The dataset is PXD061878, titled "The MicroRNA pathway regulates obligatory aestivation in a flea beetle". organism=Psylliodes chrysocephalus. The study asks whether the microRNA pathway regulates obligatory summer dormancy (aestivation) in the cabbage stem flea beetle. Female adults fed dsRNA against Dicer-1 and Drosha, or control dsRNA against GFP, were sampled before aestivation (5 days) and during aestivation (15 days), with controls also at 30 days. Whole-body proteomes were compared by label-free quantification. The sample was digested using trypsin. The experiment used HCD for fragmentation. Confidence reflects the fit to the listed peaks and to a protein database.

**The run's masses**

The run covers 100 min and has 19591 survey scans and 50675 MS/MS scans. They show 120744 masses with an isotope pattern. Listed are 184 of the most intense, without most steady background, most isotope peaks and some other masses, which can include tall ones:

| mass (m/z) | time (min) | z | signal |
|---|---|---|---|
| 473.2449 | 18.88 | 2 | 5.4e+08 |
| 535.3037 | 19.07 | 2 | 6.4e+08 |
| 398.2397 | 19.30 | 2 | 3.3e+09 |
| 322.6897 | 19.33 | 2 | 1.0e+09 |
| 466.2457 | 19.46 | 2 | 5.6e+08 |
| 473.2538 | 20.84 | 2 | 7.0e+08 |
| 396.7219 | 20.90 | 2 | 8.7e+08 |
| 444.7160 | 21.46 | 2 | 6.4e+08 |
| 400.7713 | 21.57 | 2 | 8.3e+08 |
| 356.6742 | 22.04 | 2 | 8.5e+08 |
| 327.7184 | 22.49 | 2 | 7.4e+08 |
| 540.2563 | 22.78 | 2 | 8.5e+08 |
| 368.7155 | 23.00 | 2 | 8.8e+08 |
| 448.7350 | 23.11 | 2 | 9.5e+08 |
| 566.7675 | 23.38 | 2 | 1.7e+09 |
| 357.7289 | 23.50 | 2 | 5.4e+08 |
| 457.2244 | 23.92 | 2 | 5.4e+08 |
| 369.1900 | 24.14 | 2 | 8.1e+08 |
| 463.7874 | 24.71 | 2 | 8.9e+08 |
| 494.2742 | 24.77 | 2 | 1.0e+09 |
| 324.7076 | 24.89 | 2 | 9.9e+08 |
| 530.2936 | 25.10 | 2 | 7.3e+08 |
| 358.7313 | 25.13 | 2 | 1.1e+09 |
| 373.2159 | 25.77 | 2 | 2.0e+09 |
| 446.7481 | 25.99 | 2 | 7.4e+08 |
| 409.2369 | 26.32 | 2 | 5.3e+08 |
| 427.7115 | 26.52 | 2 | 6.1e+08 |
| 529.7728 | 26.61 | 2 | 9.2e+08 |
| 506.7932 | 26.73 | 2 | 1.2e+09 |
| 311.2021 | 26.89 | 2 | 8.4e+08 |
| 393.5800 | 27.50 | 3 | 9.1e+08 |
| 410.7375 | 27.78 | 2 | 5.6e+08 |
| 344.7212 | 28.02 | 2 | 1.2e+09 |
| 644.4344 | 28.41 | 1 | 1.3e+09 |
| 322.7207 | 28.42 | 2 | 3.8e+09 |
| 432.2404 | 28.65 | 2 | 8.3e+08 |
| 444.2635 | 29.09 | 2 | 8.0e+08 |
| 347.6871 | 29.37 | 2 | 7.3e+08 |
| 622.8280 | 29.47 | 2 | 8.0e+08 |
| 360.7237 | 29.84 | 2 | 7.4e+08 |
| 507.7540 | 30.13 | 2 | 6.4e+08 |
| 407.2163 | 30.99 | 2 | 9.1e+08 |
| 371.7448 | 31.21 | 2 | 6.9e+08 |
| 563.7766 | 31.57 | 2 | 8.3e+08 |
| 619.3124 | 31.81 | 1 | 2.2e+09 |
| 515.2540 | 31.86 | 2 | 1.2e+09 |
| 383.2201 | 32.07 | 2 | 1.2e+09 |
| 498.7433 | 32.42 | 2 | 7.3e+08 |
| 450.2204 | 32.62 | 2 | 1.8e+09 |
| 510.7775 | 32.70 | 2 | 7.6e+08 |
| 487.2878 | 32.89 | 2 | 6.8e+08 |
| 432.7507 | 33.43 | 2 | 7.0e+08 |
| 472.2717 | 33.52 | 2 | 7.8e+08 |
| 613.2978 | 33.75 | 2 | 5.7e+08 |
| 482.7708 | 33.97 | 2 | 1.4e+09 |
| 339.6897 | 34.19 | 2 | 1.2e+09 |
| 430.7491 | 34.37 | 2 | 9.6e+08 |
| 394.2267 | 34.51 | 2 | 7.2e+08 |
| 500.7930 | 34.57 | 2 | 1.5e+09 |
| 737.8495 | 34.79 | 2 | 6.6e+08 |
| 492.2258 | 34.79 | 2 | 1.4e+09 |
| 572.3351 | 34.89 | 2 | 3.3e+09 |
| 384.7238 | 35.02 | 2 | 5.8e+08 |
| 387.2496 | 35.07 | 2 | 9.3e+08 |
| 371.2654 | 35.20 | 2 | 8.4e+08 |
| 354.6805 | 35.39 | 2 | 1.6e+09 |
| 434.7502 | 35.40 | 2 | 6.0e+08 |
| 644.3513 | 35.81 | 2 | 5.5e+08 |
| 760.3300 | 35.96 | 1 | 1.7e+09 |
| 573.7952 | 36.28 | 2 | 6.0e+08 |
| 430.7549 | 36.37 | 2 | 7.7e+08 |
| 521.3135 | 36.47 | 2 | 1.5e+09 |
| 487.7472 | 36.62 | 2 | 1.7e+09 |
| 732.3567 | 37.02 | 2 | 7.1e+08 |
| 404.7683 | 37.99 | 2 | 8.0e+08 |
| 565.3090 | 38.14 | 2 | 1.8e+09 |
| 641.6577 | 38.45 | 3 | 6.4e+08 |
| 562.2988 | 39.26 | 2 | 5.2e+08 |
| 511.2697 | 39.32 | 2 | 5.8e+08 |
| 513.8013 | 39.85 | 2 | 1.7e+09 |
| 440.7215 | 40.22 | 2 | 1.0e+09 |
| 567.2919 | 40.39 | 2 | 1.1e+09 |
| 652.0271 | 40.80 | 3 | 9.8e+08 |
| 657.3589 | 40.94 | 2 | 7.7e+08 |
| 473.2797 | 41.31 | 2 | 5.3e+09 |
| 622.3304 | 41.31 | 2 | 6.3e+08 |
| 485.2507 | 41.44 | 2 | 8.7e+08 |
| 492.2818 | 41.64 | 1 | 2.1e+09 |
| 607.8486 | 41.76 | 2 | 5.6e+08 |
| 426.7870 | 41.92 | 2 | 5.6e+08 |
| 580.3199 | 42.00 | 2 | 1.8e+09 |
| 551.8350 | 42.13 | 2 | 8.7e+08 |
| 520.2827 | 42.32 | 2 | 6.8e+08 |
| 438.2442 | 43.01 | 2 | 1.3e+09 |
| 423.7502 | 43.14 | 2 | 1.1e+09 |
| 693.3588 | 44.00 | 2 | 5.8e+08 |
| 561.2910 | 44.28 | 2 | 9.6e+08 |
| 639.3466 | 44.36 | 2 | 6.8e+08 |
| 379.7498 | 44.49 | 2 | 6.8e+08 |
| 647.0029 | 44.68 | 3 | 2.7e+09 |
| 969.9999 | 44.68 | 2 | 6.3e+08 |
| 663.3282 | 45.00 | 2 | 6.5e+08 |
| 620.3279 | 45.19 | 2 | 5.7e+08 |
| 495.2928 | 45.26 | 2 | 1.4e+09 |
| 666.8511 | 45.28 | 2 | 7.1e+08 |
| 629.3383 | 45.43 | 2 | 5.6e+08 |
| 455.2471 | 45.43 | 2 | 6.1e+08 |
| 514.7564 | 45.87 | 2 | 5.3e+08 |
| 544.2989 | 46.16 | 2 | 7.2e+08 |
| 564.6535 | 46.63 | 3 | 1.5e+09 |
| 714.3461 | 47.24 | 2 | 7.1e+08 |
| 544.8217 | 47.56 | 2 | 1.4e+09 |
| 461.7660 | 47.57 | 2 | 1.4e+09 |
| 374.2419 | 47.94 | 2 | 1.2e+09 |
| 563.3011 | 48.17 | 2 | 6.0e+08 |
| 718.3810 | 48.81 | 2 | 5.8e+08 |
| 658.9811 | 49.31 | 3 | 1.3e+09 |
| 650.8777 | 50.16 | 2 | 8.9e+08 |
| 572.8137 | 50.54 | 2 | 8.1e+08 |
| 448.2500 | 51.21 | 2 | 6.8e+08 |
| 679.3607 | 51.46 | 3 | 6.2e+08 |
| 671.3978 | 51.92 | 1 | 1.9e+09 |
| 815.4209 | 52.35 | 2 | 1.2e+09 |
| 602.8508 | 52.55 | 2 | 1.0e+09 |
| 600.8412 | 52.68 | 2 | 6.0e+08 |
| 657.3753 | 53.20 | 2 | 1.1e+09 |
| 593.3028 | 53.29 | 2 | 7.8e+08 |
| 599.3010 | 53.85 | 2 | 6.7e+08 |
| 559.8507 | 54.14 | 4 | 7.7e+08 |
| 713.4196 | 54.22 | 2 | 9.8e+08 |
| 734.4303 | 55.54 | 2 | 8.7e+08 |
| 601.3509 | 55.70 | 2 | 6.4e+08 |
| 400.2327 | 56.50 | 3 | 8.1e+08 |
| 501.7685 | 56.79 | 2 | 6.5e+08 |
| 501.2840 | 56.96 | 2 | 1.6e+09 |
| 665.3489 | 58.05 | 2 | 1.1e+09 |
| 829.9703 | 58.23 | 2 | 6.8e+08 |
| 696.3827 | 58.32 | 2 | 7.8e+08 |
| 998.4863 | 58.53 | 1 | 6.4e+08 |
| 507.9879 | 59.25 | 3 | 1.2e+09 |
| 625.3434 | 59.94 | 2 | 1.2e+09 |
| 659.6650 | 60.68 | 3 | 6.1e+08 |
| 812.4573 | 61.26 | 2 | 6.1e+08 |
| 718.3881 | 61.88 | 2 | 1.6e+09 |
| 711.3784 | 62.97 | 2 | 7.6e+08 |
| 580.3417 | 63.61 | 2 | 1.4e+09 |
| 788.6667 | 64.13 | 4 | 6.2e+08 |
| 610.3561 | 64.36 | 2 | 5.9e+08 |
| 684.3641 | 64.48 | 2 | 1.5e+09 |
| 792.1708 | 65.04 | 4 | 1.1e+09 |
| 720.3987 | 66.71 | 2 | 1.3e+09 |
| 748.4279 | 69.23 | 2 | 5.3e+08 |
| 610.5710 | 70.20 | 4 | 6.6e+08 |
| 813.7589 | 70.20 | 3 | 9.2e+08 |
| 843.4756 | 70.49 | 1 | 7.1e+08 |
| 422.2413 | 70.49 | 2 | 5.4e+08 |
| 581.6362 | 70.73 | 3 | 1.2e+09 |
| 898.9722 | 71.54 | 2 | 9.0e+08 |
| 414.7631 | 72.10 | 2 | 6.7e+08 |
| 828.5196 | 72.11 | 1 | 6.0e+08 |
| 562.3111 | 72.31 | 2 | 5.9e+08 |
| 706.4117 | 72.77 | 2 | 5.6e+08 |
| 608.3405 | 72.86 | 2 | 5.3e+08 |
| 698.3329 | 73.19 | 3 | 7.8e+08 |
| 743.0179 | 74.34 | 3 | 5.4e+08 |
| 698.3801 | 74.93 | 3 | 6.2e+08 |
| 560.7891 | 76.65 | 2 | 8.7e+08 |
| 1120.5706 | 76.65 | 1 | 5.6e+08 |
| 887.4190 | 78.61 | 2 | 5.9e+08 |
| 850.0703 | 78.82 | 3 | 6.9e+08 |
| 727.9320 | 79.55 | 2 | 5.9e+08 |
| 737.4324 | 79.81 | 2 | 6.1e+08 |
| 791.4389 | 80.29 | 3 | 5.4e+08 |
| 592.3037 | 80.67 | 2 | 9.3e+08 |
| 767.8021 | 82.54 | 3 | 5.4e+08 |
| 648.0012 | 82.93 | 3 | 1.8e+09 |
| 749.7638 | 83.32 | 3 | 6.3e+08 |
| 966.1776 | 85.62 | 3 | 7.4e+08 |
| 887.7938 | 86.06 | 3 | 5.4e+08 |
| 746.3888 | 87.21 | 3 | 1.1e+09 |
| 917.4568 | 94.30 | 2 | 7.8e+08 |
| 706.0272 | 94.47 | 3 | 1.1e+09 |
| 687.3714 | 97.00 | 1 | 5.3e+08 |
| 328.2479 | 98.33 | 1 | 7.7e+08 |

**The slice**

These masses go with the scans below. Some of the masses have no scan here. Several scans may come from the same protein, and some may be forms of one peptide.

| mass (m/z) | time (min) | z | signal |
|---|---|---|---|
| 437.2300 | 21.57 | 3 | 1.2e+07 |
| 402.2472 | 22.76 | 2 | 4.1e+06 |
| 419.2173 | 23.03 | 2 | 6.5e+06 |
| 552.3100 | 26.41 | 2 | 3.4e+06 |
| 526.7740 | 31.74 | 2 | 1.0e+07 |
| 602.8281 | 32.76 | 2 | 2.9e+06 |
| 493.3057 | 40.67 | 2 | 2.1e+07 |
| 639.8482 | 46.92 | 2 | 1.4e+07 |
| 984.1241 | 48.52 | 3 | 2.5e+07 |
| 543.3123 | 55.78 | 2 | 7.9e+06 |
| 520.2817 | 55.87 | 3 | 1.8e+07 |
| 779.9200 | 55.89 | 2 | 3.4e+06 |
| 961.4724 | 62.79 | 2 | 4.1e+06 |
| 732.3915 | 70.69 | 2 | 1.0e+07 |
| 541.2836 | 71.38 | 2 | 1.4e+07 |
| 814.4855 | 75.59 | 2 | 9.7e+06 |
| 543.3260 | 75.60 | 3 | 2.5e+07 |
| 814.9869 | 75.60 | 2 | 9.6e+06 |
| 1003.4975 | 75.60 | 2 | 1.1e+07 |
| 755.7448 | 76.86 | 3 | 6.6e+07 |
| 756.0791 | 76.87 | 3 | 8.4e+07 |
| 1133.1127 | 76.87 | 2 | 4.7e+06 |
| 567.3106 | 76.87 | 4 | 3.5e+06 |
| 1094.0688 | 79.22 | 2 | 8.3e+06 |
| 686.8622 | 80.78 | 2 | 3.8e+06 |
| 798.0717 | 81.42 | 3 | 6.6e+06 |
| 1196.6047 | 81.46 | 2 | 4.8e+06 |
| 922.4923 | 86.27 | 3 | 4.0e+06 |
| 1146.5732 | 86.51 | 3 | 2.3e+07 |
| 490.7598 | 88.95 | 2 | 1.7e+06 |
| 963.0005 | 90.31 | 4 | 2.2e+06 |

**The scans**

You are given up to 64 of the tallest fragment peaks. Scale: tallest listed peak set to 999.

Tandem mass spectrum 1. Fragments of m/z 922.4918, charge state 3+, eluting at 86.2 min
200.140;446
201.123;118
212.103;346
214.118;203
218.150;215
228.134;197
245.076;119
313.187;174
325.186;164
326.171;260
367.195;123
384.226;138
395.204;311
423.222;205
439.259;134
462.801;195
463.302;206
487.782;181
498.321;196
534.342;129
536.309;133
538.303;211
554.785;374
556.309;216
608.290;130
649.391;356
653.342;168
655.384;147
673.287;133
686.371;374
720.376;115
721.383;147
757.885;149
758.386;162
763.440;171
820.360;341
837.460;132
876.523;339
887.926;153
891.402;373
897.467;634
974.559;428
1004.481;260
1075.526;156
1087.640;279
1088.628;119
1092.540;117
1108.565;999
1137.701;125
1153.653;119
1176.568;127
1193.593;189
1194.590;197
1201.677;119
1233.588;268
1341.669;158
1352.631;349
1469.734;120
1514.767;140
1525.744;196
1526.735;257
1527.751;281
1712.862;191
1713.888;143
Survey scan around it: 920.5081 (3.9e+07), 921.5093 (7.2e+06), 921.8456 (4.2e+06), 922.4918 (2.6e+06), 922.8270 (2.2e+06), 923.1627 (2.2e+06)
Proposed peptide: NLPPLDILPVELVDEPNPNPLEEAK, 0.90; NVVATAVNLGIPTPALGTALAFYDGYR with an M+1 precursor, 0.05
The fragments do not clearly separate these candidates.
From: Bifunctional coenzyme A synthase (PSYICH_LOCUS5168, A0A9P0GC25)
Assignments (first sequence):
- y10, 1108.565
- y8, 897.467
- a2, 200.140
- y6, 686.371
- y10++, 554.785
- internal-PPLDIL, 649.391
- y12, 1352.631
- b8, 876.523
- internal-PLD, 326.171
- y2, 218.150
- internal-PPLD, 423.222
- b2, 228.134
- b7, 763.440
- b3, 325.186
- internal-PPLDI, 536.309
- b11, 1201.677
- y2-NH3, 201.123

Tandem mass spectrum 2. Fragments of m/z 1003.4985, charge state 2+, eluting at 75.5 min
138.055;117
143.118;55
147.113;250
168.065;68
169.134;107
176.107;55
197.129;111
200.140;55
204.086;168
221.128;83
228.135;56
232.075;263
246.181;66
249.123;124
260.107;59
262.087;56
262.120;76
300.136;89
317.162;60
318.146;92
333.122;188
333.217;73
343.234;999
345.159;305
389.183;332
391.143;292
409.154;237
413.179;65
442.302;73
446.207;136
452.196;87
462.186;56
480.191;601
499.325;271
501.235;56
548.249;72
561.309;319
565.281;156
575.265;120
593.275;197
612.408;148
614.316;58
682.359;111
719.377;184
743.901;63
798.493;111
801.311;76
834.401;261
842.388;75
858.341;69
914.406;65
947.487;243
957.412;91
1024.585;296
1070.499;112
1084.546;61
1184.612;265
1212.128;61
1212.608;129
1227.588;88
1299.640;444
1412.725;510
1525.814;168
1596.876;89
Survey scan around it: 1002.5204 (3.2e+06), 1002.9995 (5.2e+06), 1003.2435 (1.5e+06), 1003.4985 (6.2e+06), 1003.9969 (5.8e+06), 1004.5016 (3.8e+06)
Proposed peptide: not identified

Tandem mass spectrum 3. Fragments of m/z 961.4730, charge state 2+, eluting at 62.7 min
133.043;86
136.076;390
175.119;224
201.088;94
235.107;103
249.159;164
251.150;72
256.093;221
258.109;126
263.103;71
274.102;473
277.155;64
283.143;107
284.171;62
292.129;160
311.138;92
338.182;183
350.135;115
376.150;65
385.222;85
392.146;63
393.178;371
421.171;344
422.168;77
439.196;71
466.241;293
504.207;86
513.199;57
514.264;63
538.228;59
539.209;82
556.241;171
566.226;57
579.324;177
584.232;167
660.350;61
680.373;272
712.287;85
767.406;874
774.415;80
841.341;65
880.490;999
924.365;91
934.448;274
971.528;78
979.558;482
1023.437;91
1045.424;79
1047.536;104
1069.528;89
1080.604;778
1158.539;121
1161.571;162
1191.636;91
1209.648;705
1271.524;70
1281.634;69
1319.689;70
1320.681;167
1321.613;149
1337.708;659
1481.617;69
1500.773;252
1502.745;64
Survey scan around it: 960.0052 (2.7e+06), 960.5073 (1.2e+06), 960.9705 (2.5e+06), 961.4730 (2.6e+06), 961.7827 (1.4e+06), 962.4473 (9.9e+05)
Proposed peptide: ASDFYQETVLSTIQYR with an M+1 precursor, 0.99
From: Cytochrome P450 (PSYICH_LOCUS2477, A0A9P0CK57)
Assignments:
- y7, 880.490
- y6, 767.406
- y9, 1080.604
- y10, 1209.648
- y11, 1337.708
- y8, 979.558
- b3, 274.102
- imm(Y), 136.076
- a4, 393.178
- b4, 421.171
- y3, 466.241
- y5, 680.373
- y12, 1500.773
- y1, 175.119
- b3-H2O, 256.093
- y2, 338.182
- y4, 579.324
- a5, 556.241
- b5, 584.232
- y11-NH3, 1320.681
- internal-YQ, 292.129
- internal-QE, 258.109
- internal-SDF, 350.135
- internal-FY-CO, 283.143
- internal-DF-CO, 235.107
- internal-FY, 311.138
- b8-H2O, 924.365
- y10-H2O, 1191.636
- b9-H2O, 1023.437
- b6, 712.287
- internal-FYQ, 439.196
- internal-DF, 263.103
- y11-H2O, 1319.689
- b7, 841.341
- y11-H2O++, 660.350
- b5-H2O, 566.226
- internal-SDFY, 513.199

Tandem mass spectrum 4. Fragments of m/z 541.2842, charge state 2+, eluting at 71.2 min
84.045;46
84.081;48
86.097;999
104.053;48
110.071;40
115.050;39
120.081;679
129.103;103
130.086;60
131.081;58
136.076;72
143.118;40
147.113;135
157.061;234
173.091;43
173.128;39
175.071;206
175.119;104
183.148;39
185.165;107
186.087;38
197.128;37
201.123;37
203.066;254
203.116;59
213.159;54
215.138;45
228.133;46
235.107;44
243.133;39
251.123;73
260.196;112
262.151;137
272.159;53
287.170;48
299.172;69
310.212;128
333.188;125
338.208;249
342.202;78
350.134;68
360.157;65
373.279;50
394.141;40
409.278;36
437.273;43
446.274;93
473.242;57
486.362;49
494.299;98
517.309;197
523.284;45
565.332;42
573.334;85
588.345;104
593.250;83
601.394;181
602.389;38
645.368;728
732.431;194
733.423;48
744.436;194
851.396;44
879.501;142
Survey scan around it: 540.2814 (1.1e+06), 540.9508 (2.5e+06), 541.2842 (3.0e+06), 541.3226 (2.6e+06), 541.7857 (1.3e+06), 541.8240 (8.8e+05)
Proposed peptide: SDFMDLLIK, 0.99
From: Cytochrome P450 (PSYICH_LOCUS2477, A0A9P0CK57)
Assignments:
- imm(L/I), 86.097
- imm(F), 120.081
- b2, 203.066
- a2, 175.071
- y6, 732.431
- y5, 601.394
- y7, 879.501
- y1, 147.113
- y2, 260.196
- y1-H2O, 129.103
- internal-DLL, 342.202
- b3, 350.134
- internal-MDL, 360.157
- y1-NH3, 130.086
- internal-MDLL, 473.242
- y3, 373.279
- y4, 486.362
- imm(M), 104.053
- imm(K-NH3), 84.081
- internal-DFM, 394.141

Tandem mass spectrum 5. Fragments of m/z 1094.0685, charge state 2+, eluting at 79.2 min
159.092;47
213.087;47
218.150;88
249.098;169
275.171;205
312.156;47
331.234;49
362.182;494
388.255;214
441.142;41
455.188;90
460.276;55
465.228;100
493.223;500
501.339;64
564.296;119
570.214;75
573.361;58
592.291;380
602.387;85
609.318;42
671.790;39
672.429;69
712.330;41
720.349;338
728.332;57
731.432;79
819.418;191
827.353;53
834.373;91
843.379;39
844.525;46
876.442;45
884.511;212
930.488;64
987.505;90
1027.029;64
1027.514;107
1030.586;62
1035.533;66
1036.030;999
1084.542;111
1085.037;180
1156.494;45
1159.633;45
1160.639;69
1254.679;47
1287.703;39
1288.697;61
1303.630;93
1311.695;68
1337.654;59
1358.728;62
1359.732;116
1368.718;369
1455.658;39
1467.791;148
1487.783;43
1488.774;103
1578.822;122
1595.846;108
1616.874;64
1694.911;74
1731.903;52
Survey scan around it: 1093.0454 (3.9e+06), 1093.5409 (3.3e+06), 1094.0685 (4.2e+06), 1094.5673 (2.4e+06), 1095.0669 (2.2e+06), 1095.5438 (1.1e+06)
Proposed peptide: (pyro)-QHLMVQVGGC(cam)PLPDVLELAK, 0.99
From: N-acetylneuraminate lyase (PSYICH_LOCUS7811, A0A9P0CSU4)
Assignments:
- b4, 493.223
- b3, 362.182
- b5, 592.291
- y13, 1368.718
- b6, 720.349
- y8, 884.511
- b7, 819.418
- b2, 249.098
- y14, 1467.791
- y15-NH3, 1578.822
- a5, 564.296
- y15, 1595.846
- a4, 465.228
- b12, 1303.630
- y2, 218.150
- y16, 1694.911
- y6, 672.429
- y12, 1311.695
- y5, 573.361
- y4, 460.276
- y3, 331.234
- y11, 1254.679
- internal-PDV, 312.156
- b8, 876.442
Apparently also in the isolation window: DPNQDKEAQEWIETILGAK (2+, m/z 1093.04): b2 213.087, y3 275.171, y4 388.255, b4 455.188, y5 501.339, b5 570.214, y6 602.387, y7 731.432, b7 827.353, y9 1030.586, y10 1159.633, y11 1287.703, y12 1358.728, y13 1487.783

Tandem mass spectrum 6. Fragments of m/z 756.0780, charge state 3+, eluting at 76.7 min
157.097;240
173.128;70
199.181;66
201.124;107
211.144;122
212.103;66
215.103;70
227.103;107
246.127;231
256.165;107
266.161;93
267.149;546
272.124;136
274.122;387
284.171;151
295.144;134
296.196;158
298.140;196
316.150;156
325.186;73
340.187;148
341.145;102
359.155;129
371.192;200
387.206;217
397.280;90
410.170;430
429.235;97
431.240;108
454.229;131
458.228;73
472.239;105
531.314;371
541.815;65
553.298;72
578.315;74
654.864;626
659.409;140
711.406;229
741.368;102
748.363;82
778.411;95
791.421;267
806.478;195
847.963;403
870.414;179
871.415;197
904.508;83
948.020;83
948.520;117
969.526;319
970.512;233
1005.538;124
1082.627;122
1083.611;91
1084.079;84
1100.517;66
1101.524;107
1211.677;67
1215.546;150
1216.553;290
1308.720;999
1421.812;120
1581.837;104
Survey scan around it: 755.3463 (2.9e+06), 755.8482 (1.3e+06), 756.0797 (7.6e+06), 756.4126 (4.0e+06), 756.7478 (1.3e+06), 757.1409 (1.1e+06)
Proposed peptide: VGVDSILC(cam)LPELYFKPSTVK with an M+1 precursor, 0.99
From: N-acetylneuraminate lyase (PSYICH_LOCUS7811, A0A9P0CSU4)
Assignments:
- y11, 1308.720
- y11++, 654.864
- y14++, 847.963
- internal-LC(cam), 274.122
- y5, 531.314
- y13++, 791.421
- b2, 157.097
- internal-LC(cam)-CO, 246.127
- y12++, 711.406
- internal-ILC(cam), 387.206
- b4, 371.192
- internal-DSI-H2O, 298.140
- y7, 806.478
- internal-DSI, 316.150
- internal-LPE, 340.187
- y6, 659.409
- internal-GVD, 272.124
- internal-GVDS, 359.155
- y17++, 1005.538
- y9, 1082.627
- internal-LP, 211.144
- y12, 1421.812
- y16++ M+1, 948.520
- internal-PE, 227.103
- b3, 256.165
- internal-SI, 201.124
- y13, 1581.837
- internal-DSIL, 429.235
- internal-PELYFK, 778.411
- y5++, 266.161
- y16++, 948.020
- y15++, 904.508
- b5, 458.228
- b6-H2O, 553.298
- internal-SI-CO, 173.128
- internal-VD, 215.103
- y10, 1211.677
- y9++, 541.815

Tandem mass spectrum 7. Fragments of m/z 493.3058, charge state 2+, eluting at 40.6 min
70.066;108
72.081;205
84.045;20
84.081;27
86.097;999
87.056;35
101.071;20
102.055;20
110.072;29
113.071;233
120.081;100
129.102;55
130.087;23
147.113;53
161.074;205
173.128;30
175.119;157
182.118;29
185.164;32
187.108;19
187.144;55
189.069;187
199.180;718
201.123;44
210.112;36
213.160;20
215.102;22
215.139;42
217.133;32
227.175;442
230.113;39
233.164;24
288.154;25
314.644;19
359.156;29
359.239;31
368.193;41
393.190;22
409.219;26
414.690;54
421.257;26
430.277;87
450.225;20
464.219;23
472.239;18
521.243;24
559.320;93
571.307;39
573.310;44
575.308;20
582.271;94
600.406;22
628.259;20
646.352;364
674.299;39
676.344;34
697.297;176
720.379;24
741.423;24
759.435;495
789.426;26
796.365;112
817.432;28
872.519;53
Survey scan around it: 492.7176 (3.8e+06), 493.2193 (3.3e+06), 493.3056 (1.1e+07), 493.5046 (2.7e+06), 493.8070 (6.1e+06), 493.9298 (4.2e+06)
Proposed peptide: LLLSEAALR, 0.99
From: Bifunctional coenzyme A synthase (PSYICH_LOCUS5168, A0A9P0GC25)
Assignments:
- imm(L/I), 86.097
- a2, 199.180
- y7, 759.435
- b2, 227.175
- y6, 646.352
- y1, 175.119
- y5, 559.320
- y4, 430.277
- y8, 872.519
- internal-LS, 201.123
- y3, 359.239
- internal-LS-CO, 173.128
- internal-SEAA, 359.156
- y7-H2O, 741.423
- imm(E-H2O), 84.045
- imm(E), 102.055

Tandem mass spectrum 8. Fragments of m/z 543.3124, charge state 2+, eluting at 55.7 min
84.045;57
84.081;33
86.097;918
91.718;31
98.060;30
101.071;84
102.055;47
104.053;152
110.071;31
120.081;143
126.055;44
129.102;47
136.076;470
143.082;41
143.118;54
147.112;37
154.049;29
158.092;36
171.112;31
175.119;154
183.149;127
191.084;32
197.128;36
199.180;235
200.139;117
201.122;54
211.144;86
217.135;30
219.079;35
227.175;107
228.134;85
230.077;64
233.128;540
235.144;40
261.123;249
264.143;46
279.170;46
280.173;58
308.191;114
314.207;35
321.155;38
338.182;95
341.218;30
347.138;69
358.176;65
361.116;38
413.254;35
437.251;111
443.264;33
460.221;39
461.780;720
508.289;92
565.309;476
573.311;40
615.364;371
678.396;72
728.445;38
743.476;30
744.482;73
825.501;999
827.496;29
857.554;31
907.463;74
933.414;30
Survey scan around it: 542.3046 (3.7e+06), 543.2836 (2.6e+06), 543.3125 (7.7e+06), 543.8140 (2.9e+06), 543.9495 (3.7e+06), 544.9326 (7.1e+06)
Proposed peptide: YPPIPVLMR, 0.99
From: Cytochrome P450 (PSYICH_LOCUS2477, A0A9P0CK57)
Assignments:
- y7, 825.501
- imm(L/I), 86.097
- y8++, 461.780
- a2, 233.128
- imm(Y), 136.076
- y5, 615.364
- b2, 261.123
- y1, 175.119
- imm(M), 104.053
- internal-PI-CO, 183.149
- internal-PI, 211.144
- b3, 358.176
- y6, 728.445
- internal-PV, 197.128
- y1-NH3, 158.092
- y7++, 413.254

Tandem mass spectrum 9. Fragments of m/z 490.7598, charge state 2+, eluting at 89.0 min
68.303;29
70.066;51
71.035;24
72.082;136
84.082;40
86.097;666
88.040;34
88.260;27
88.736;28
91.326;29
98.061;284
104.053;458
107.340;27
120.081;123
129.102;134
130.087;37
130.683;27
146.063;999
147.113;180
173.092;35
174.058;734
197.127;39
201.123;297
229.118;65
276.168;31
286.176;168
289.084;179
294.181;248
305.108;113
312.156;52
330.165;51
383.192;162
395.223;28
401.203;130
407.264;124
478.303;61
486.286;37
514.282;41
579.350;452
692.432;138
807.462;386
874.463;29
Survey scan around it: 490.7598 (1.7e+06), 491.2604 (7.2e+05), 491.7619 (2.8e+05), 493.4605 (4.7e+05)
Proposed peptide: (ac)-MDITALFK, 0.99
From: Syntaxin-18 (PSYICH_LOCUS13801, A0A9P0D722)
Assignments:
- a1, 146.063
- b1, 174.058
- imm(L/I), 86.097
- imm(M), 104.053
- y5, 579.350
- y7, 807.462
- internal-DI-CO, 201.123
- y2, 294.181
- y1, 147.113
- b2, 289.084
- internal-ITA, 286.176
- y6, 692.432
- y1-H2O, 129.102
- internal-DITA, 401.203
- y3, 407.264
- imm(F), 120.081
- internal-DI, 229.118
- y4, 478.303
- internal-DIT-H2O, 312.156
- internal-DIT, 330.165
- imm(K-NH3), 84.082
- y1-NH3, 130.087
- internal-TA, 173.092
- imm(D), 88.040
- y2-H2O, 276.168

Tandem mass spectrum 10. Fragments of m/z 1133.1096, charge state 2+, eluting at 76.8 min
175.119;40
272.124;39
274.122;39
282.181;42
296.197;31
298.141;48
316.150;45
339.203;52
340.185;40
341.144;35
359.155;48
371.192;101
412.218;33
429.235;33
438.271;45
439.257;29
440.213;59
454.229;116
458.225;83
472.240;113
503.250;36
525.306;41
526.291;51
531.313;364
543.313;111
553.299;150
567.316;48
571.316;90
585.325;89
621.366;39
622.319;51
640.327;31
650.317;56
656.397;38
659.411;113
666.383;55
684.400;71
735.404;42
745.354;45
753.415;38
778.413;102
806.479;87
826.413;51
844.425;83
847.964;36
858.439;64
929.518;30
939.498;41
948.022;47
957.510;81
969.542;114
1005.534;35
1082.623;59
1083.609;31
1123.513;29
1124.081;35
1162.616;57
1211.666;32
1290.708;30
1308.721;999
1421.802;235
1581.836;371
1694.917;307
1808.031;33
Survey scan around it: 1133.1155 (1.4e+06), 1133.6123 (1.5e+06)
Proposed peptide: VGVDSILC(cam)LPELYFKPSTVK, 0.99
From: N-acetylneuraminate lyase (PSYICH_LOCUS7811, A0A9P0CSU4)
Assignments:
- y11, 1308.721
- y13, 1581.836
- y5, 531.313
- y14, 1694.917
- y12, 1421.802
- b6-H2O, 553.299
- y8, 969.542
- y6, 659.411
- a6, 543.313
- internal-PELYFK, 778.413
- b4, 371.192
- b6, 571.316
- y7, 806.479
- b5, 458.225
- b8, 844.425
- b9, 957.510
- b7, 684.400
- y9, 1082.623
- b5-H2O, 440.213
- internal-PELYF, 650.317
- b7-H2O, 666.383
- b8-H2O, 826.413
- internal-DSI-H2O, 298.141
- internal-GVDS, 359.155
- y16++, 948.022
- internal-DSI, 316.150
- b9-H2O, 939.498
- internal-LPE, 340.185
- internal-LC(cam), 274.122
- internal-GVD, 272.124
- a7, 656.397
- y14++, 847.964
- internal-PELY, 503.250
- y17++, 1005.534
- internal-DSIL, 429.235
- y10, 1211.666
- y11-H2O, 1290.708
- a9, 929.518

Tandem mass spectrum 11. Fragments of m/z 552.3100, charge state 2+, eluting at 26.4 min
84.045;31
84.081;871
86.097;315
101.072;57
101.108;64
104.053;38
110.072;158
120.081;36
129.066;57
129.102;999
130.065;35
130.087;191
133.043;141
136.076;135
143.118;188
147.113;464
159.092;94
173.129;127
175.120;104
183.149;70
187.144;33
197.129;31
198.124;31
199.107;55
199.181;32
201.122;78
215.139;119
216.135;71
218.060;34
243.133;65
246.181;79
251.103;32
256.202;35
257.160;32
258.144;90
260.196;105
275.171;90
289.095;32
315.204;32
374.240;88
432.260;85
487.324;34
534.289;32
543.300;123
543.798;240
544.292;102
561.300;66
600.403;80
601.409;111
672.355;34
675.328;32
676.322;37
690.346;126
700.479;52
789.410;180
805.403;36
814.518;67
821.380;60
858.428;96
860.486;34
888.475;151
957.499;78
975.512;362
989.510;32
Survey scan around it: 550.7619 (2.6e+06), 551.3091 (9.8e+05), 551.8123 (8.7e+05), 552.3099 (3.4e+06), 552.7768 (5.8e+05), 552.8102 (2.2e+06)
Proposed peptide: KSVVEEWVK, 0.99
From: N-acetylneuraminate lyase (PSYICH_LOCUS7811, A0A9P0CSU4)
Assignments:
- y1-H2O, 129.102
- imm(K-NH3), 84.081
- y1, 147.113
- y8, 975.512
- precursor-NH3++, 543.798
- y1-NH3, 130.087
- y6, 789.410
- y7, 888.475
- y5, 690.346
- precursor-H2O++, 543.300
- b7, 858.428
- imm(W), 159.092
- y3, 432.260
- y2, 246.181
- b8, 957.499
- b2, 216.135
- y4, 561.300
- a1, 101.108
- b2-NH3, 199.107
- b6, 672.355
- b3, 315.204
- b2-H2O, 198.124
- imm(E-H2O), 84.045

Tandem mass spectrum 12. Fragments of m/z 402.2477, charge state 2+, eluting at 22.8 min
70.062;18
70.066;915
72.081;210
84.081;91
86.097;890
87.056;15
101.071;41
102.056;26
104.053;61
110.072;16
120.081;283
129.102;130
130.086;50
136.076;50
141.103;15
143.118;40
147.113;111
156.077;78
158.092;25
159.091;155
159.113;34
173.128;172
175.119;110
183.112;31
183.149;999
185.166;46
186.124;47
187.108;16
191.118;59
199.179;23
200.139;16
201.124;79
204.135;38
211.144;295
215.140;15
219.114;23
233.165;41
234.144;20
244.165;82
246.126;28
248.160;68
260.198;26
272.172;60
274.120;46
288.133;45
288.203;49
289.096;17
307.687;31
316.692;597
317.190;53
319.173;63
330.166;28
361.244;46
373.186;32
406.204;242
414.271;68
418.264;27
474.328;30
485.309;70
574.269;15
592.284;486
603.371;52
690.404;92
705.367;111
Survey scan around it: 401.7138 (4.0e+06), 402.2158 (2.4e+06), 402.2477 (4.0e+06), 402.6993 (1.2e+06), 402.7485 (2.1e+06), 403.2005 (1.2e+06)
Proposed peptide: VTEIITK, 0.60
Assignments:
- imm(L/I), 86.097
- imm(V), 72.081
- a2, 173.128
- y1-H2O, 129.102
- y1, 147.113
- imm(K-NH3), 84.081
- b2, 201.124
- y2, 248.160
- y5, 603.371
- y1-NH3, 130.086
- y3, 361.244
- b2-H2O, 183.112
- y4, 474.328
- b3, 330.166
- imm(E), 102.056

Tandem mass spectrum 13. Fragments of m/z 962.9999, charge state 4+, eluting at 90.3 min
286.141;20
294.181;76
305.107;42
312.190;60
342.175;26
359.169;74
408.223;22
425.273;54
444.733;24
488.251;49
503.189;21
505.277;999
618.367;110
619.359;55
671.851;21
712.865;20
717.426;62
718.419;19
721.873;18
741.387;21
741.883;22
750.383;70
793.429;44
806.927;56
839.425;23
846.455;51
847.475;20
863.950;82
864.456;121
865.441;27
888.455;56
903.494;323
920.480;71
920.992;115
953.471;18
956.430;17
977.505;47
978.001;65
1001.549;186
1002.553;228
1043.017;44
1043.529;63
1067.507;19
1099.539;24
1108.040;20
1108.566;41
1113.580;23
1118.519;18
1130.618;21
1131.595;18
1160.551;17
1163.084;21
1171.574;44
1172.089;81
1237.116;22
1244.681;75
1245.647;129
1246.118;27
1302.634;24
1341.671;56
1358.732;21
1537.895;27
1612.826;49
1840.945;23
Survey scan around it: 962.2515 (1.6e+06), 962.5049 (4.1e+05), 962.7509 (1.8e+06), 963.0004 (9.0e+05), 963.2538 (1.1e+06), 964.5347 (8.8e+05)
Proposed peptide: TPLLYYHIPGWTGININMEQFLN(deam)QVGEVIPNFK with an M+2 precursor, 0.65; TPLLYYHIPGWTGININMEQFLNQ(deam)VGEVIPNFK with an M+2 precursor, 0.20
From: N-acetylneuraminate lyase (PSYICH_LOCUS7811, A0A9P0CSU4)
Assignments (first sequence):
- y4, 505.277
- y8, 903.494
- y9, 1002.553
- b8, 1001.549
- y11, 1245.647
- b15++ M+1, 864.456
- y5, 618.367
- b15++, 863.950
- y2, 294.181
- internal-PNF, 359.169
- b16++, 920.480
- b13++, 750.383
- b17++ M+1, 978.001
- y6, 717.426
- b3, 312.190
- b7, 888.455
- b14++, 806.927
- b4, 425.273
- y7, 846.455
- y4-NH3, 488.251
- b14, 1612.826
- b17++, 977.505
- b20++, 1171.574
- b18++, 1043.017
- internal-NIN, 342.175
- b7++, 444.733
- y10-NH3, 1113.580
- y3, 408.223
- b13-H2O++ M+1, 741.883
- b20-NH3++, 1163.084
- internal-NMEQ, 503.189
- y12, 1358.732
- b13-H2O++, 741.387
- y10, 1130.618
- internal-VGE, 286.141
- b12-H2O++, 712.865
- b12++, 721.873

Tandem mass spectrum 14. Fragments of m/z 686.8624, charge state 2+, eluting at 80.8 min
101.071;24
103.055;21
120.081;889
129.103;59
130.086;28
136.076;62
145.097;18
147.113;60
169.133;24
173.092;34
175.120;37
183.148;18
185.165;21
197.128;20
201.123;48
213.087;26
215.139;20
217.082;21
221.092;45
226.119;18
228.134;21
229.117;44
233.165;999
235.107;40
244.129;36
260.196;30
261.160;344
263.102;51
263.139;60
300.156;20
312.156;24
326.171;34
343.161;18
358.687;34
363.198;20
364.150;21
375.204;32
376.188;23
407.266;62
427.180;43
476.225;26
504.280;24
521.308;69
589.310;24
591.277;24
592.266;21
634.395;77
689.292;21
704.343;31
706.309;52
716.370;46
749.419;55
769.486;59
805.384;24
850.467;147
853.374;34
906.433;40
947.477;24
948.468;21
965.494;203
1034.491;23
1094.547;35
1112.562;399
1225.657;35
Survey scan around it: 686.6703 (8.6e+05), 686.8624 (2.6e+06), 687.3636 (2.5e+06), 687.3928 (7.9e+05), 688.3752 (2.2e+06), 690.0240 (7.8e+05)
Proposed peptide: FLFDTDLNFLK, 0.99
From: Carboxylesterase type B domain-containing protein (PSYICH_LOCUS2088, A0A9P0CJ15)
Assignments:
- a2, 233.165
- imm(F), 120.081
- y9, 1112.562
- b2, 261.160
- y8, 965.494
- y7, 850.467
- y5, 634.395
- y4, 521.308
- y3, 407.266
- y1, 147.113
- y1-H2O, 129.103
- y6, 749.419
- internal-FD, 263.102
- internal-DL-CO, 201.123
- internal-DL, 229.117
- internal-FD-CO, 235.107
- y9-H2O, 1094.547
- y10, 1225.657
- internal-LNF, 375.204
- y2, 260.196
- y1-NH3, 130.086
- y4-NH3, 504.280
- y8-H2O, 947.477
- internal-LFD, 376.188
- internal-LN, 228.134
- y8-NH3, 948.468
- internal-FDT, 364.150
- internal-DT, 217.082
- internal-DLN, 343.161

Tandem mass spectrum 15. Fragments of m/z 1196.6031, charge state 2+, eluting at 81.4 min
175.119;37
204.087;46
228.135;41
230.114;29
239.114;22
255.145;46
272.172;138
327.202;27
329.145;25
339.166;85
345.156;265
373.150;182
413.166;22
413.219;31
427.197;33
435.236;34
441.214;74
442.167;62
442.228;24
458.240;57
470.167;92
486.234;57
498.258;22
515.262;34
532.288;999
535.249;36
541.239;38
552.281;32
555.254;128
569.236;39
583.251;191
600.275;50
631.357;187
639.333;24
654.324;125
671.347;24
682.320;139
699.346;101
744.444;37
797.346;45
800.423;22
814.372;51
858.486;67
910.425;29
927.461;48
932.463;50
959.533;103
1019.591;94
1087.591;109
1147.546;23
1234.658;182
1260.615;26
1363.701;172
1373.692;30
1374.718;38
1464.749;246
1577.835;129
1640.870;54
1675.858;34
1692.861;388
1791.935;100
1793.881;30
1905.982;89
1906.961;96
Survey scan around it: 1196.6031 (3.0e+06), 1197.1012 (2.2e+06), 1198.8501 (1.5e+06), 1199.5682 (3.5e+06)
Proposed peptide: HTLYIQ(deam)FLSALGDPLGNFC(cam)PK, 0.30; MSIKLANYTDNFQVVYKSDR, 0.10
From: Bifunctional coenzyme A synthase (PSYICH_LOCUS5168, A0A9P0GC25), if the peptide is right
Assignments (first sequence):
- y8, 932.463
- b4, 515.262
- b2, 239.114

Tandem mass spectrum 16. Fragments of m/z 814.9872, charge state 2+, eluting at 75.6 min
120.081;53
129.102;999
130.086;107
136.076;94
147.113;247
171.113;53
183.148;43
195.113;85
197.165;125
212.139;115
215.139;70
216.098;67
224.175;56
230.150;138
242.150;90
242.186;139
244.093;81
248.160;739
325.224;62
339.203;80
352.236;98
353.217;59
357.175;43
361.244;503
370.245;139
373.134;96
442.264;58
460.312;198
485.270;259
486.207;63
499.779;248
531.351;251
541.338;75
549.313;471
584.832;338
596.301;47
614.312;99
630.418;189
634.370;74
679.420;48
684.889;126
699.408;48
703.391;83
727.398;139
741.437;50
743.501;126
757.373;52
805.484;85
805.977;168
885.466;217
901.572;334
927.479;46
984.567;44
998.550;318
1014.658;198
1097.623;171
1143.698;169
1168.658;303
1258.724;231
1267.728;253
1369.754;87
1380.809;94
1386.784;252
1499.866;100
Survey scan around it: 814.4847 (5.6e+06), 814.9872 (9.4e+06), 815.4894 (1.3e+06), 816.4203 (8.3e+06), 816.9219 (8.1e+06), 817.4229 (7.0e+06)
Proposed peptide: KIQDELSAIVAVITK with an M+1 precursor, 0.99
From: N-acetylneuraminate lyase (PSYICH_LOCUS7811, A0A9P0CSU4)
Assignments:
- y1-H2O, 129.102
- y2, 248.160
- y3, 361.244
- b10++, 549.313
- b11++, 584.832
- y9, 901.572
- b9, 998.550
- b11, 1168.658
- b4, 485.270
- b12, 1267.728
- y13, 1386.784
- y5, 531.351
- b9++, 499.779
- y1, 147.113
- y12, 1258.724
- b8, 885.466
- y4, 460.312
- y10, 1014.658
- y6, 630.418
- b10, 1097.623
- y11, 1143.698
- precursor-NH3++, 805.977
- b2, 242.186
- b3, 370.245
- b6, 727.398
- y2-H2O, 230.150
- y13-H2O++, 684.889
- y7, 743.501
- y1-NH3, 130.086
- y14, 1499.866
- b5, 614.312
- b3-H2O, 352.236
- internal-QDE, 373.134
- b13, 1380.809
- internal-IQ, 242.150
- y13-NH3, 1369.754
- precursor-H2O++, 805.484
- internal-QD, 244.093
- b12++, 634.370
- internal-IT, 215.139
- internal-QD-CO, 216.098
- b3-NH3, 353.217
- b2-H2O, 224.175
- internal-VA, 171.113
- b14++, 741.437
- a6, 699.408
- b5-H2O, 596.301
- internal-IQD, 357.175

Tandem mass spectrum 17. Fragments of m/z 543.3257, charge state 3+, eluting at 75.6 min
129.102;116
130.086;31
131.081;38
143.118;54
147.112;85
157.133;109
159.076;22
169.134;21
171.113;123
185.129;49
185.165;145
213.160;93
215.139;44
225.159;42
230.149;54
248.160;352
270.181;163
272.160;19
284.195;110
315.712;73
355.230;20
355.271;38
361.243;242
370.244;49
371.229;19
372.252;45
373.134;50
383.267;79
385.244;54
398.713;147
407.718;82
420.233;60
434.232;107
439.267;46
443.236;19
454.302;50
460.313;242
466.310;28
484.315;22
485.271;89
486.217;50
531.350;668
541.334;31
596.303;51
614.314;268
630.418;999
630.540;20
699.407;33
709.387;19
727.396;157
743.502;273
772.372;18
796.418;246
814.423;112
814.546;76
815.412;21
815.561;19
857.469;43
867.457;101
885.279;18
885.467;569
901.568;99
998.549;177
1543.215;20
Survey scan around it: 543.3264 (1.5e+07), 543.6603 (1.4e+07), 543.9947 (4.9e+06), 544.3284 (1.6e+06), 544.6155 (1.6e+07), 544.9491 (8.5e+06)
Proposed peptide: KIQDELSAIVAVITK, 0.99
From: N-acetylneuraminate lyase (PSYICH_LOCUS7811, A0A9P0CSU4)
Assignments:
- y6, 630.418
- y5, 531.350
- b8, 885.467
- y2, 248.160
- y7, 743.502
- b5, 614.314
- b7-H2O, 796.418
- y3, 361.243
- y4, 460.313
- b9, 998.549
- internal-VAV, 270.181
- b6, 727.396
- b7-H2O++, 398.713
- internal-IV-CO, 185.165
- internal-VA, 171.113
- y1-H2O, 129.102
- b7, 814.423
- internal-AIV, 284.195
- internal-AI-CO, 157.133
- b8-H2O++, 434.232
- b8-H2O, 867.457
- y9, 901.568
- internal-IV, 213.160
- b4, 485.271
- y1, 147.112
- b7++, 407.718
- internal-IVAV, 383.267
- y8, 814.546
- y6++, 315.712
- y2-H2O, 230.149
- internal-LSAI, 385.244
- internal-VA-CO, 143.118
- b5-H2O, 596.303
- internal-IQDE, 486.217
- internal-QDE, 373.134
- internal-AI, 185.129
- b3, 370.244
- y7++, 372.252
- internal-IT, 215.139
- a8, 857.469
- b2-NH3, 225.159
- internal-SA-CO, 131.081
- a6, 699.407
- y1-NH3, 130.086
- internal-SA, 159.076
- internal-AIVA, 355.230
- b8++, 443.236
- internal-LSA, 272.160
- internal-SAIV, 371.229
- b6-H2O, 709.387

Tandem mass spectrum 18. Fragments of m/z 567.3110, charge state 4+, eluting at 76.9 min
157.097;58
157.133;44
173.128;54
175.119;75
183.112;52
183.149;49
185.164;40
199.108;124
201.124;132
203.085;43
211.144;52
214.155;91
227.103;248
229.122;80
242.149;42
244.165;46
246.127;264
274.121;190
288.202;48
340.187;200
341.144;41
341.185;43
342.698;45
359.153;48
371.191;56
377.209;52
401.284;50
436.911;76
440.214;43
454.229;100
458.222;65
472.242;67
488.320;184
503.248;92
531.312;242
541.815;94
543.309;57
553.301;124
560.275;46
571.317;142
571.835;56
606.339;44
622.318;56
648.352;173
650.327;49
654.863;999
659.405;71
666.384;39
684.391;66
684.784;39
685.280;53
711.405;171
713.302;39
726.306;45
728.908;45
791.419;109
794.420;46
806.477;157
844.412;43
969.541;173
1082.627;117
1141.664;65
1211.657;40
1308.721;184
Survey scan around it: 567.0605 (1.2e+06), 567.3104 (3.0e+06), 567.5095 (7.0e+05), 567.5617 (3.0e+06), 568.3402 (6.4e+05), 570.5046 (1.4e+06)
Proposed peptide: VGVDSILC(cam)LPELYFKPSTVK with an M+1 precursor, 0.99
From: N-acetylneuraminate lyase (PSYICH_LOCUS7811, A0A9P0CSU4)
Assignments:
- y11++, 654.863
- internal-LC(cam)-CO, 246.127
- internal-PE, 227.103
- y5, 531.312
- internal-LPE, 340.187
- internal-LC(cam), 274.121
- y11, 1308.721
- y8, 969.541
- y12++, 711.405
- y7, 806.477
- internal-SI, 201.124
- internal-PE-CO, 199.108
- b6-H2O, 553.301
- y9, 1082.627
- y13++, 791.419
- y9++, 541.815
- internal-PELY, 503.248
- y11+++, 436.911
- y6, 659.405
- b7, 684.391
- b5, 458.222
- b2, 157.097
- b4, 371.191
- internal-SI-CO, 173.128
- internal-LP, 211.144
- internal-SI-H2O, 183.112
- internal-LP-CO, 183.149
- internal-GVDS, 359.153
- y10++, 606.339
- b8, 844.412
- b5-H2O, 440.214
- y10, 1211.657
- b7-H2O, 666.384

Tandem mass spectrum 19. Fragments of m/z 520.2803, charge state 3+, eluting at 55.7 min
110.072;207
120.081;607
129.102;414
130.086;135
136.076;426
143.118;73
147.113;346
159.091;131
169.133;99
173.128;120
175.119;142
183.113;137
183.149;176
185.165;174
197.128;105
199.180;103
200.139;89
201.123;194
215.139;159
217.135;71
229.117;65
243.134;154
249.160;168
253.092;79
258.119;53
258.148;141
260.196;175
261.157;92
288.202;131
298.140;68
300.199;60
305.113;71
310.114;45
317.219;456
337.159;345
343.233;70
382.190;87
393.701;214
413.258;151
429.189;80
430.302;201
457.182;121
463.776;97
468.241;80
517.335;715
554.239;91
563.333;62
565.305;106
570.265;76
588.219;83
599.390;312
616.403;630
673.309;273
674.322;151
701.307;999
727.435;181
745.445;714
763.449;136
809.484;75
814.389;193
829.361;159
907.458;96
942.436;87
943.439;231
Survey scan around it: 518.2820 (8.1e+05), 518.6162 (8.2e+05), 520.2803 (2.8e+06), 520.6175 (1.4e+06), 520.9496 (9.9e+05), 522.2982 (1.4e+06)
Proposed peptide: LMHDGFIEVSLGLK, 0.99
From: Cytochrome P450 (PSYICH_LOCUS2477, A0A9P0CK57)
Assignments:
- b6, 701.307
- y5, 517.335
- y7, 745.445
- y6, 616.403
- imm(F), 120.081
- y3, 317.219
- y1-H2O, 129.102
- y1, 147.113
- a6, 673.309
- b8, 943.439
- imm(H), 110.072
- y4, 430.302
- internal-SL, 201.123
- b7, 814.389
- y7-H2O, 727.435
- y2, 260.196
- internal-IE-CO, 215.139
- internal-IE, 243.134
- internal-SL-H2O, 183.113
- y1-NH3, 130.086
- internal-HDGF, 457.182
- internal-SL-CO, 173.128
- b5, 554.239
- b3, 382.190
- internal-HD, 253.092
- a2, 217.135
- internal-EV, 229.117
- internal-HDG, 310.114

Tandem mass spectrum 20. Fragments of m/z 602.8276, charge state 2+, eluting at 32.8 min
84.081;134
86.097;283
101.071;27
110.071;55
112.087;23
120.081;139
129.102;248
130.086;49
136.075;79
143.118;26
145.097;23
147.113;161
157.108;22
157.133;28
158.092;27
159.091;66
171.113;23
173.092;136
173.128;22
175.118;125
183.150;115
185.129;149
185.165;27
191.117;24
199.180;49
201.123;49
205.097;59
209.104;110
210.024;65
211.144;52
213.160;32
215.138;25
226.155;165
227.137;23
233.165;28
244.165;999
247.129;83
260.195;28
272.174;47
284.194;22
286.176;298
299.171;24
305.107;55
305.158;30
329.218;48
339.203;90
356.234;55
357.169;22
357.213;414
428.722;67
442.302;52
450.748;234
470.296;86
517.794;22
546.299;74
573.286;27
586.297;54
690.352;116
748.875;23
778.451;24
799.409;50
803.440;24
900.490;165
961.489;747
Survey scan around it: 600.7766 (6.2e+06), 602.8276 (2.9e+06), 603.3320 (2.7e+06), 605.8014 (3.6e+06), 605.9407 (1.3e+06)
Proposed peptide: none found

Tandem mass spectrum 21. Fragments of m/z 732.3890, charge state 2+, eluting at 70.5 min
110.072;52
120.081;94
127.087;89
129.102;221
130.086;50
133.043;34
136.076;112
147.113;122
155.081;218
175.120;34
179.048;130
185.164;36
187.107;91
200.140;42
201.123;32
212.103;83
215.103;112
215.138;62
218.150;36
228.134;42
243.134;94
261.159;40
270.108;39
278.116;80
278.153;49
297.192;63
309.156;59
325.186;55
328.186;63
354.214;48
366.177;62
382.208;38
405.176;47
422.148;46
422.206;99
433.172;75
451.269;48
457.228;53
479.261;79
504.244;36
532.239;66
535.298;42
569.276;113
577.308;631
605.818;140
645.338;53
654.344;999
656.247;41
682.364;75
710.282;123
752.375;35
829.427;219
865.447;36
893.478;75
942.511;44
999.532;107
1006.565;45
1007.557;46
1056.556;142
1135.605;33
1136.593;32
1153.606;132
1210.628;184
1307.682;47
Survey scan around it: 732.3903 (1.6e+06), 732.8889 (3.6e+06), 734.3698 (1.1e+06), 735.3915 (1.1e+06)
Proposed peptide: GVPGPGGIFLFGSMK, 0.99
From: Cytochrome P450 (PSYICH_LOCUS2477, A0A9P0CK57)
Assignments:
- y13++, 654.344
- y11++, 577.308
- a2, 129.102
- y7, 829.427
- internal-PG, 155.081
- y12, 1210.628
- y10, 1056.556
- y12++, 605.818
- y11, 1153.606
- y1, 147.113
- y5, 569.276
- y9, 999.532
- y4, 422.206
- imm(F), 120.081
- internal-PG-CO, 127.087
- internal-GPG, 212.103
- internal-PGPGGI, 479.261
- y6, 682.364
- internal-PGPGG, 366.177
- internal-PGPG, 309.156
- internal-PGGI, 325.186
- y13-H2O++, 645.338
- y1-NH3, 130.086
- y2, 278.153
- y4-NH3, 405.176
- y13, 1307.682
- y8, 942.511
- internal-GGI, 228.134
- internal-IF, 261.159
- y11-H2O, 1135.605

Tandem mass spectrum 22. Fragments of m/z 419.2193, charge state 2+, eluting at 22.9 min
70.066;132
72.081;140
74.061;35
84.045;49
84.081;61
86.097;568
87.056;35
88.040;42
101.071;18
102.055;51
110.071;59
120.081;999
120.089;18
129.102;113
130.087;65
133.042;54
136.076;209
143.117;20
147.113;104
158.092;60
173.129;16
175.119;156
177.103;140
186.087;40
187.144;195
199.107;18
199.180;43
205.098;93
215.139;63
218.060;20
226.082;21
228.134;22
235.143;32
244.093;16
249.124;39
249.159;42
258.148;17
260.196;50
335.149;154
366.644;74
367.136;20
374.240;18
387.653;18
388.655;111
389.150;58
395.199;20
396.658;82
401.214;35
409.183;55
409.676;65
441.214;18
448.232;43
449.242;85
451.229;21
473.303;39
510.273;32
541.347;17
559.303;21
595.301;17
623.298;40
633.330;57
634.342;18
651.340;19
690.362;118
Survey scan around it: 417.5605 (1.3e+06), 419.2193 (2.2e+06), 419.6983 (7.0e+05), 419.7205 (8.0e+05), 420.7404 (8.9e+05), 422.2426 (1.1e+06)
Proposed peptide: FGC(cam)VNIK, 0.99
From: Cytochrome P450 (PSYICH_LOCUS2477, A0A9P0CK57)
Assignments:
- imm(F), 120.081
- imm(L/I), 86.097
- a2, 177.103
- imm(V), 72.081
- y6, 690.362
- y1-H2O, 129.102
- y1, 147.113
- b2, 205.098
- y1-NH3, 130.087
- imm(K-NH3), 84.081
- y5, 633.330
- imm(C(cam)), 133.042
- y2, 260.196
- y4, 473.303
- imm(N), 87.056
- internal-NI, 228.134
- internal-GC(cam), 218.060
- y3, 374.240

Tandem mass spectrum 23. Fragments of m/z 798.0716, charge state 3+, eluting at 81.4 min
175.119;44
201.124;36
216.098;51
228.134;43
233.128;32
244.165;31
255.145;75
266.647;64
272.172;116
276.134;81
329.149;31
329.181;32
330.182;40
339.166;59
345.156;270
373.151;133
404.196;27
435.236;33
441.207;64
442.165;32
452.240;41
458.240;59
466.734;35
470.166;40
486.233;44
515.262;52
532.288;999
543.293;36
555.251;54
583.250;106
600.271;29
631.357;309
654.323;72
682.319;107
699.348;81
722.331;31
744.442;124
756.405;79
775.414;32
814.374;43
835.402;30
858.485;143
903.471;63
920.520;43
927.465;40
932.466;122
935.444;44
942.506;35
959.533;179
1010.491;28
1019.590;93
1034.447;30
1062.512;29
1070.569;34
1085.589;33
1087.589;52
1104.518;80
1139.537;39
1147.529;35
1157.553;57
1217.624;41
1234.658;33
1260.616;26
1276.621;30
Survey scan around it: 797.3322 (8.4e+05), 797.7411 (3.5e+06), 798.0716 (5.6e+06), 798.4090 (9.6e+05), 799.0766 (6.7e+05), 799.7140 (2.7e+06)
Proposed peptide: HTLYIQFLSALGDPLGNFC(cam)PK with an M+1 precursor, 0.90
From: Bifunctional coenzyme A synthase (PSYICH_LOCUS5168, A0A9P0GC25)
Assignments:
- y8, 932.466
- y4++, 276.134
- y10, 1104.518
- b6, 756.405
- b7, 903.471
- b4, 515.262
- b7++, 452.240
- b9-H2O++, 543.293
- y8++, 466.734
- b9-H2O, 1085.589
- y2, 244.165
- y6, 722.331
- y3, 404.196

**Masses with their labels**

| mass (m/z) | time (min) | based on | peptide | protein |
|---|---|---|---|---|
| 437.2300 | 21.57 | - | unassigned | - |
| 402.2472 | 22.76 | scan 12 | VTEIITK (uncertain) | - |
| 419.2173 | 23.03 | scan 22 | FGC(cam)VNIK | Cytochrome P450 (A0A9P0CK57) |
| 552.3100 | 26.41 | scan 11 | KSVVEEWVK | N-acetylneuraminate lyase (A0A9P0CSU4) |
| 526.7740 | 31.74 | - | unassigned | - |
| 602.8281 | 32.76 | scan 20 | unassigned | - |
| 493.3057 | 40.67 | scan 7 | LLLSEAALR | Bifunctional coenzyme A synthase (A0A9P0GC25) |
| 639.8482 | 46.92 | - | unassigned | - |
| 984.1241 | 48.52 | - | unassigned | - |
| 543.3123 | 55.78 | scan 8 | YPPIPVLMR | Cytochrome P450 (A0A9P0CK57) |
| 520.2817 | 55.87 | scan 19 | LMHDGFIEVSLGLK | Cytochrome P450 (A0A9P0CK57) |
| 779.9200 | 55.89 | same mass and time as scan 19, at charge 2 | LMHDGFIEVSLGLK | Cytochrome P450 (A0A9P0CK57) |
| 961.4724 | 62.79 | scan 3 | ASDFYQETVLSTIQYR with an M+1 precursor | Cytochrome P450 (A0A9P0CK57) |
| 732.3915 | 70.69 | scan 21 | GVPGPGGIFLFGSMK | Cytochrome P450 (A0A9P0CK57) |
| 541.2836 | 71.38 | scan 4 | SDFMDLLIK | Cytochrome P450 (A0A9P0CK57) |
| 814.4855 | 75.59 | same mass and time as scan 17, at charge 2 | KIQDELSAIVAVITK | N-acetylneuraminate lyase (A0A9P0CSU4) |
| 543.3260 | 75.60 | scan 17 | KIQDELSAIVAVITK | N-acetylneuraminate lyase (A0A9P0CSU4) |
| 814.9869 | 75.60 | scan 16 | KIQDELSAIVAVITK with an M+1 precursor | N-acetylneuraminate lyase (A0A9P0CSU4) |
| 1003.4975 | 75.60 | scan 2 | unassigned | - |
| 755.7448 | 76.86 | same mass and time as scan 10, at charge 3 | VGVDSILC(cam)LPELYFKPSTVK | N-acetylneuraminate lyase (A0A9P0CSU4) |
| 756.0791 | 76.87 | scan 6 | VGVDSILC(cam)LPELYFKPSTVK with an M+1 precursor | N-acetylneuraminate lyase (A0A9P0CSU4) |
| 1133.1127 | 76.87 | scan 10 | VGVDSILC(cam)LPELYFKPSTVK | N-acetylneuraminate lyase (A0A9P0CSU4) |
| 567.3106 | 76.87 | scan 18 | VGVDSILC(cam)LPELYFKPSTVK with an M+1 precursor | N-acetylneuraminate lyase (A0A9P0CSU4) |
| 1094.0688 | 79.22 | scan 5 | (pyro)-QHLMVQVGGC(cam)PLPDVLELAK | N-acetylneuraminate lyase (A0A9P0CSU4) |
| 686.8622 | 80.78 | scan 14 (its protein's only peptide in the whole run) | FLFDTDLNFLK | Carboxylesterase type B domain-containing protein (A0A9P0CJ15) (rests on one peptide) |
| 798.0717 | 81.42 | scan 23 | HTLYIQFLSALGDPLGNFC(cam)PK with an M+1 precursor | Bifunctional coenzyme A synthase (A0A9P0GC25) |
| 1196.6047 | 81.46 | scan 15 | HTLYIQ(deam)FLSALGDPLGNFC(cam)PK (only a guess) | Bifunctional coenzyme A synthase (A0A9P0GC25), if the peptide is right |
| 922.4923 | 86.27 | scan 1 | NLPPLDILPVELVDEPNPNPLEEAK | Bifunctional coenzyme A synthase (A0A9P0GC25) |
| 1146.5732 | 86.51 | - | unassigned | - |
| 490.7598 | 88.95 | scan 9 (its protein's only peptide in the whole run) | (ac)-MDITALFK | Syntaxin-18 (A0A9P0D722) (rests on one peptide) |
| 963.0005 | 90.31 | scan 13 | TPLLYYHIPGWTGININMEQFLN(deam)QVGEVIPNFK with an M+2 precursor (uncertain) | N-acetylneuraminate lyase (A0A9P0CSU4) |

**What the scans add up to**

- Scans 1, 7 and 23: 3 peptides of Bifunctional coenzyme A synthase (PSYICH_LOCUS5168, A0A9P0GC25). These scans cover residues 43-63, 182-190 and 279-303 of its 527 residues. Scan 15 may belong here too.
- Scans 3, 4, 8, 19, 21 and 22: 6 peptides of Cytochrome P450 (PSYICH_LOCUS2477, A0A9P0CK57). These scans cover residues 37-51, 149-162, 171-177, 248-263, 271-279 and 368-376 of its 502 residues.
- Scans 5, 6, 10, 11, 13, 16, 17 and 18: 5 peptides of N-acetylneuraminate lyase (PSYICH_LOCUS7811, A0A9P0CSU4). These scans cover residues 61-69, 76-95, 100-119, 135-167 and 240-254 of its 302 residues.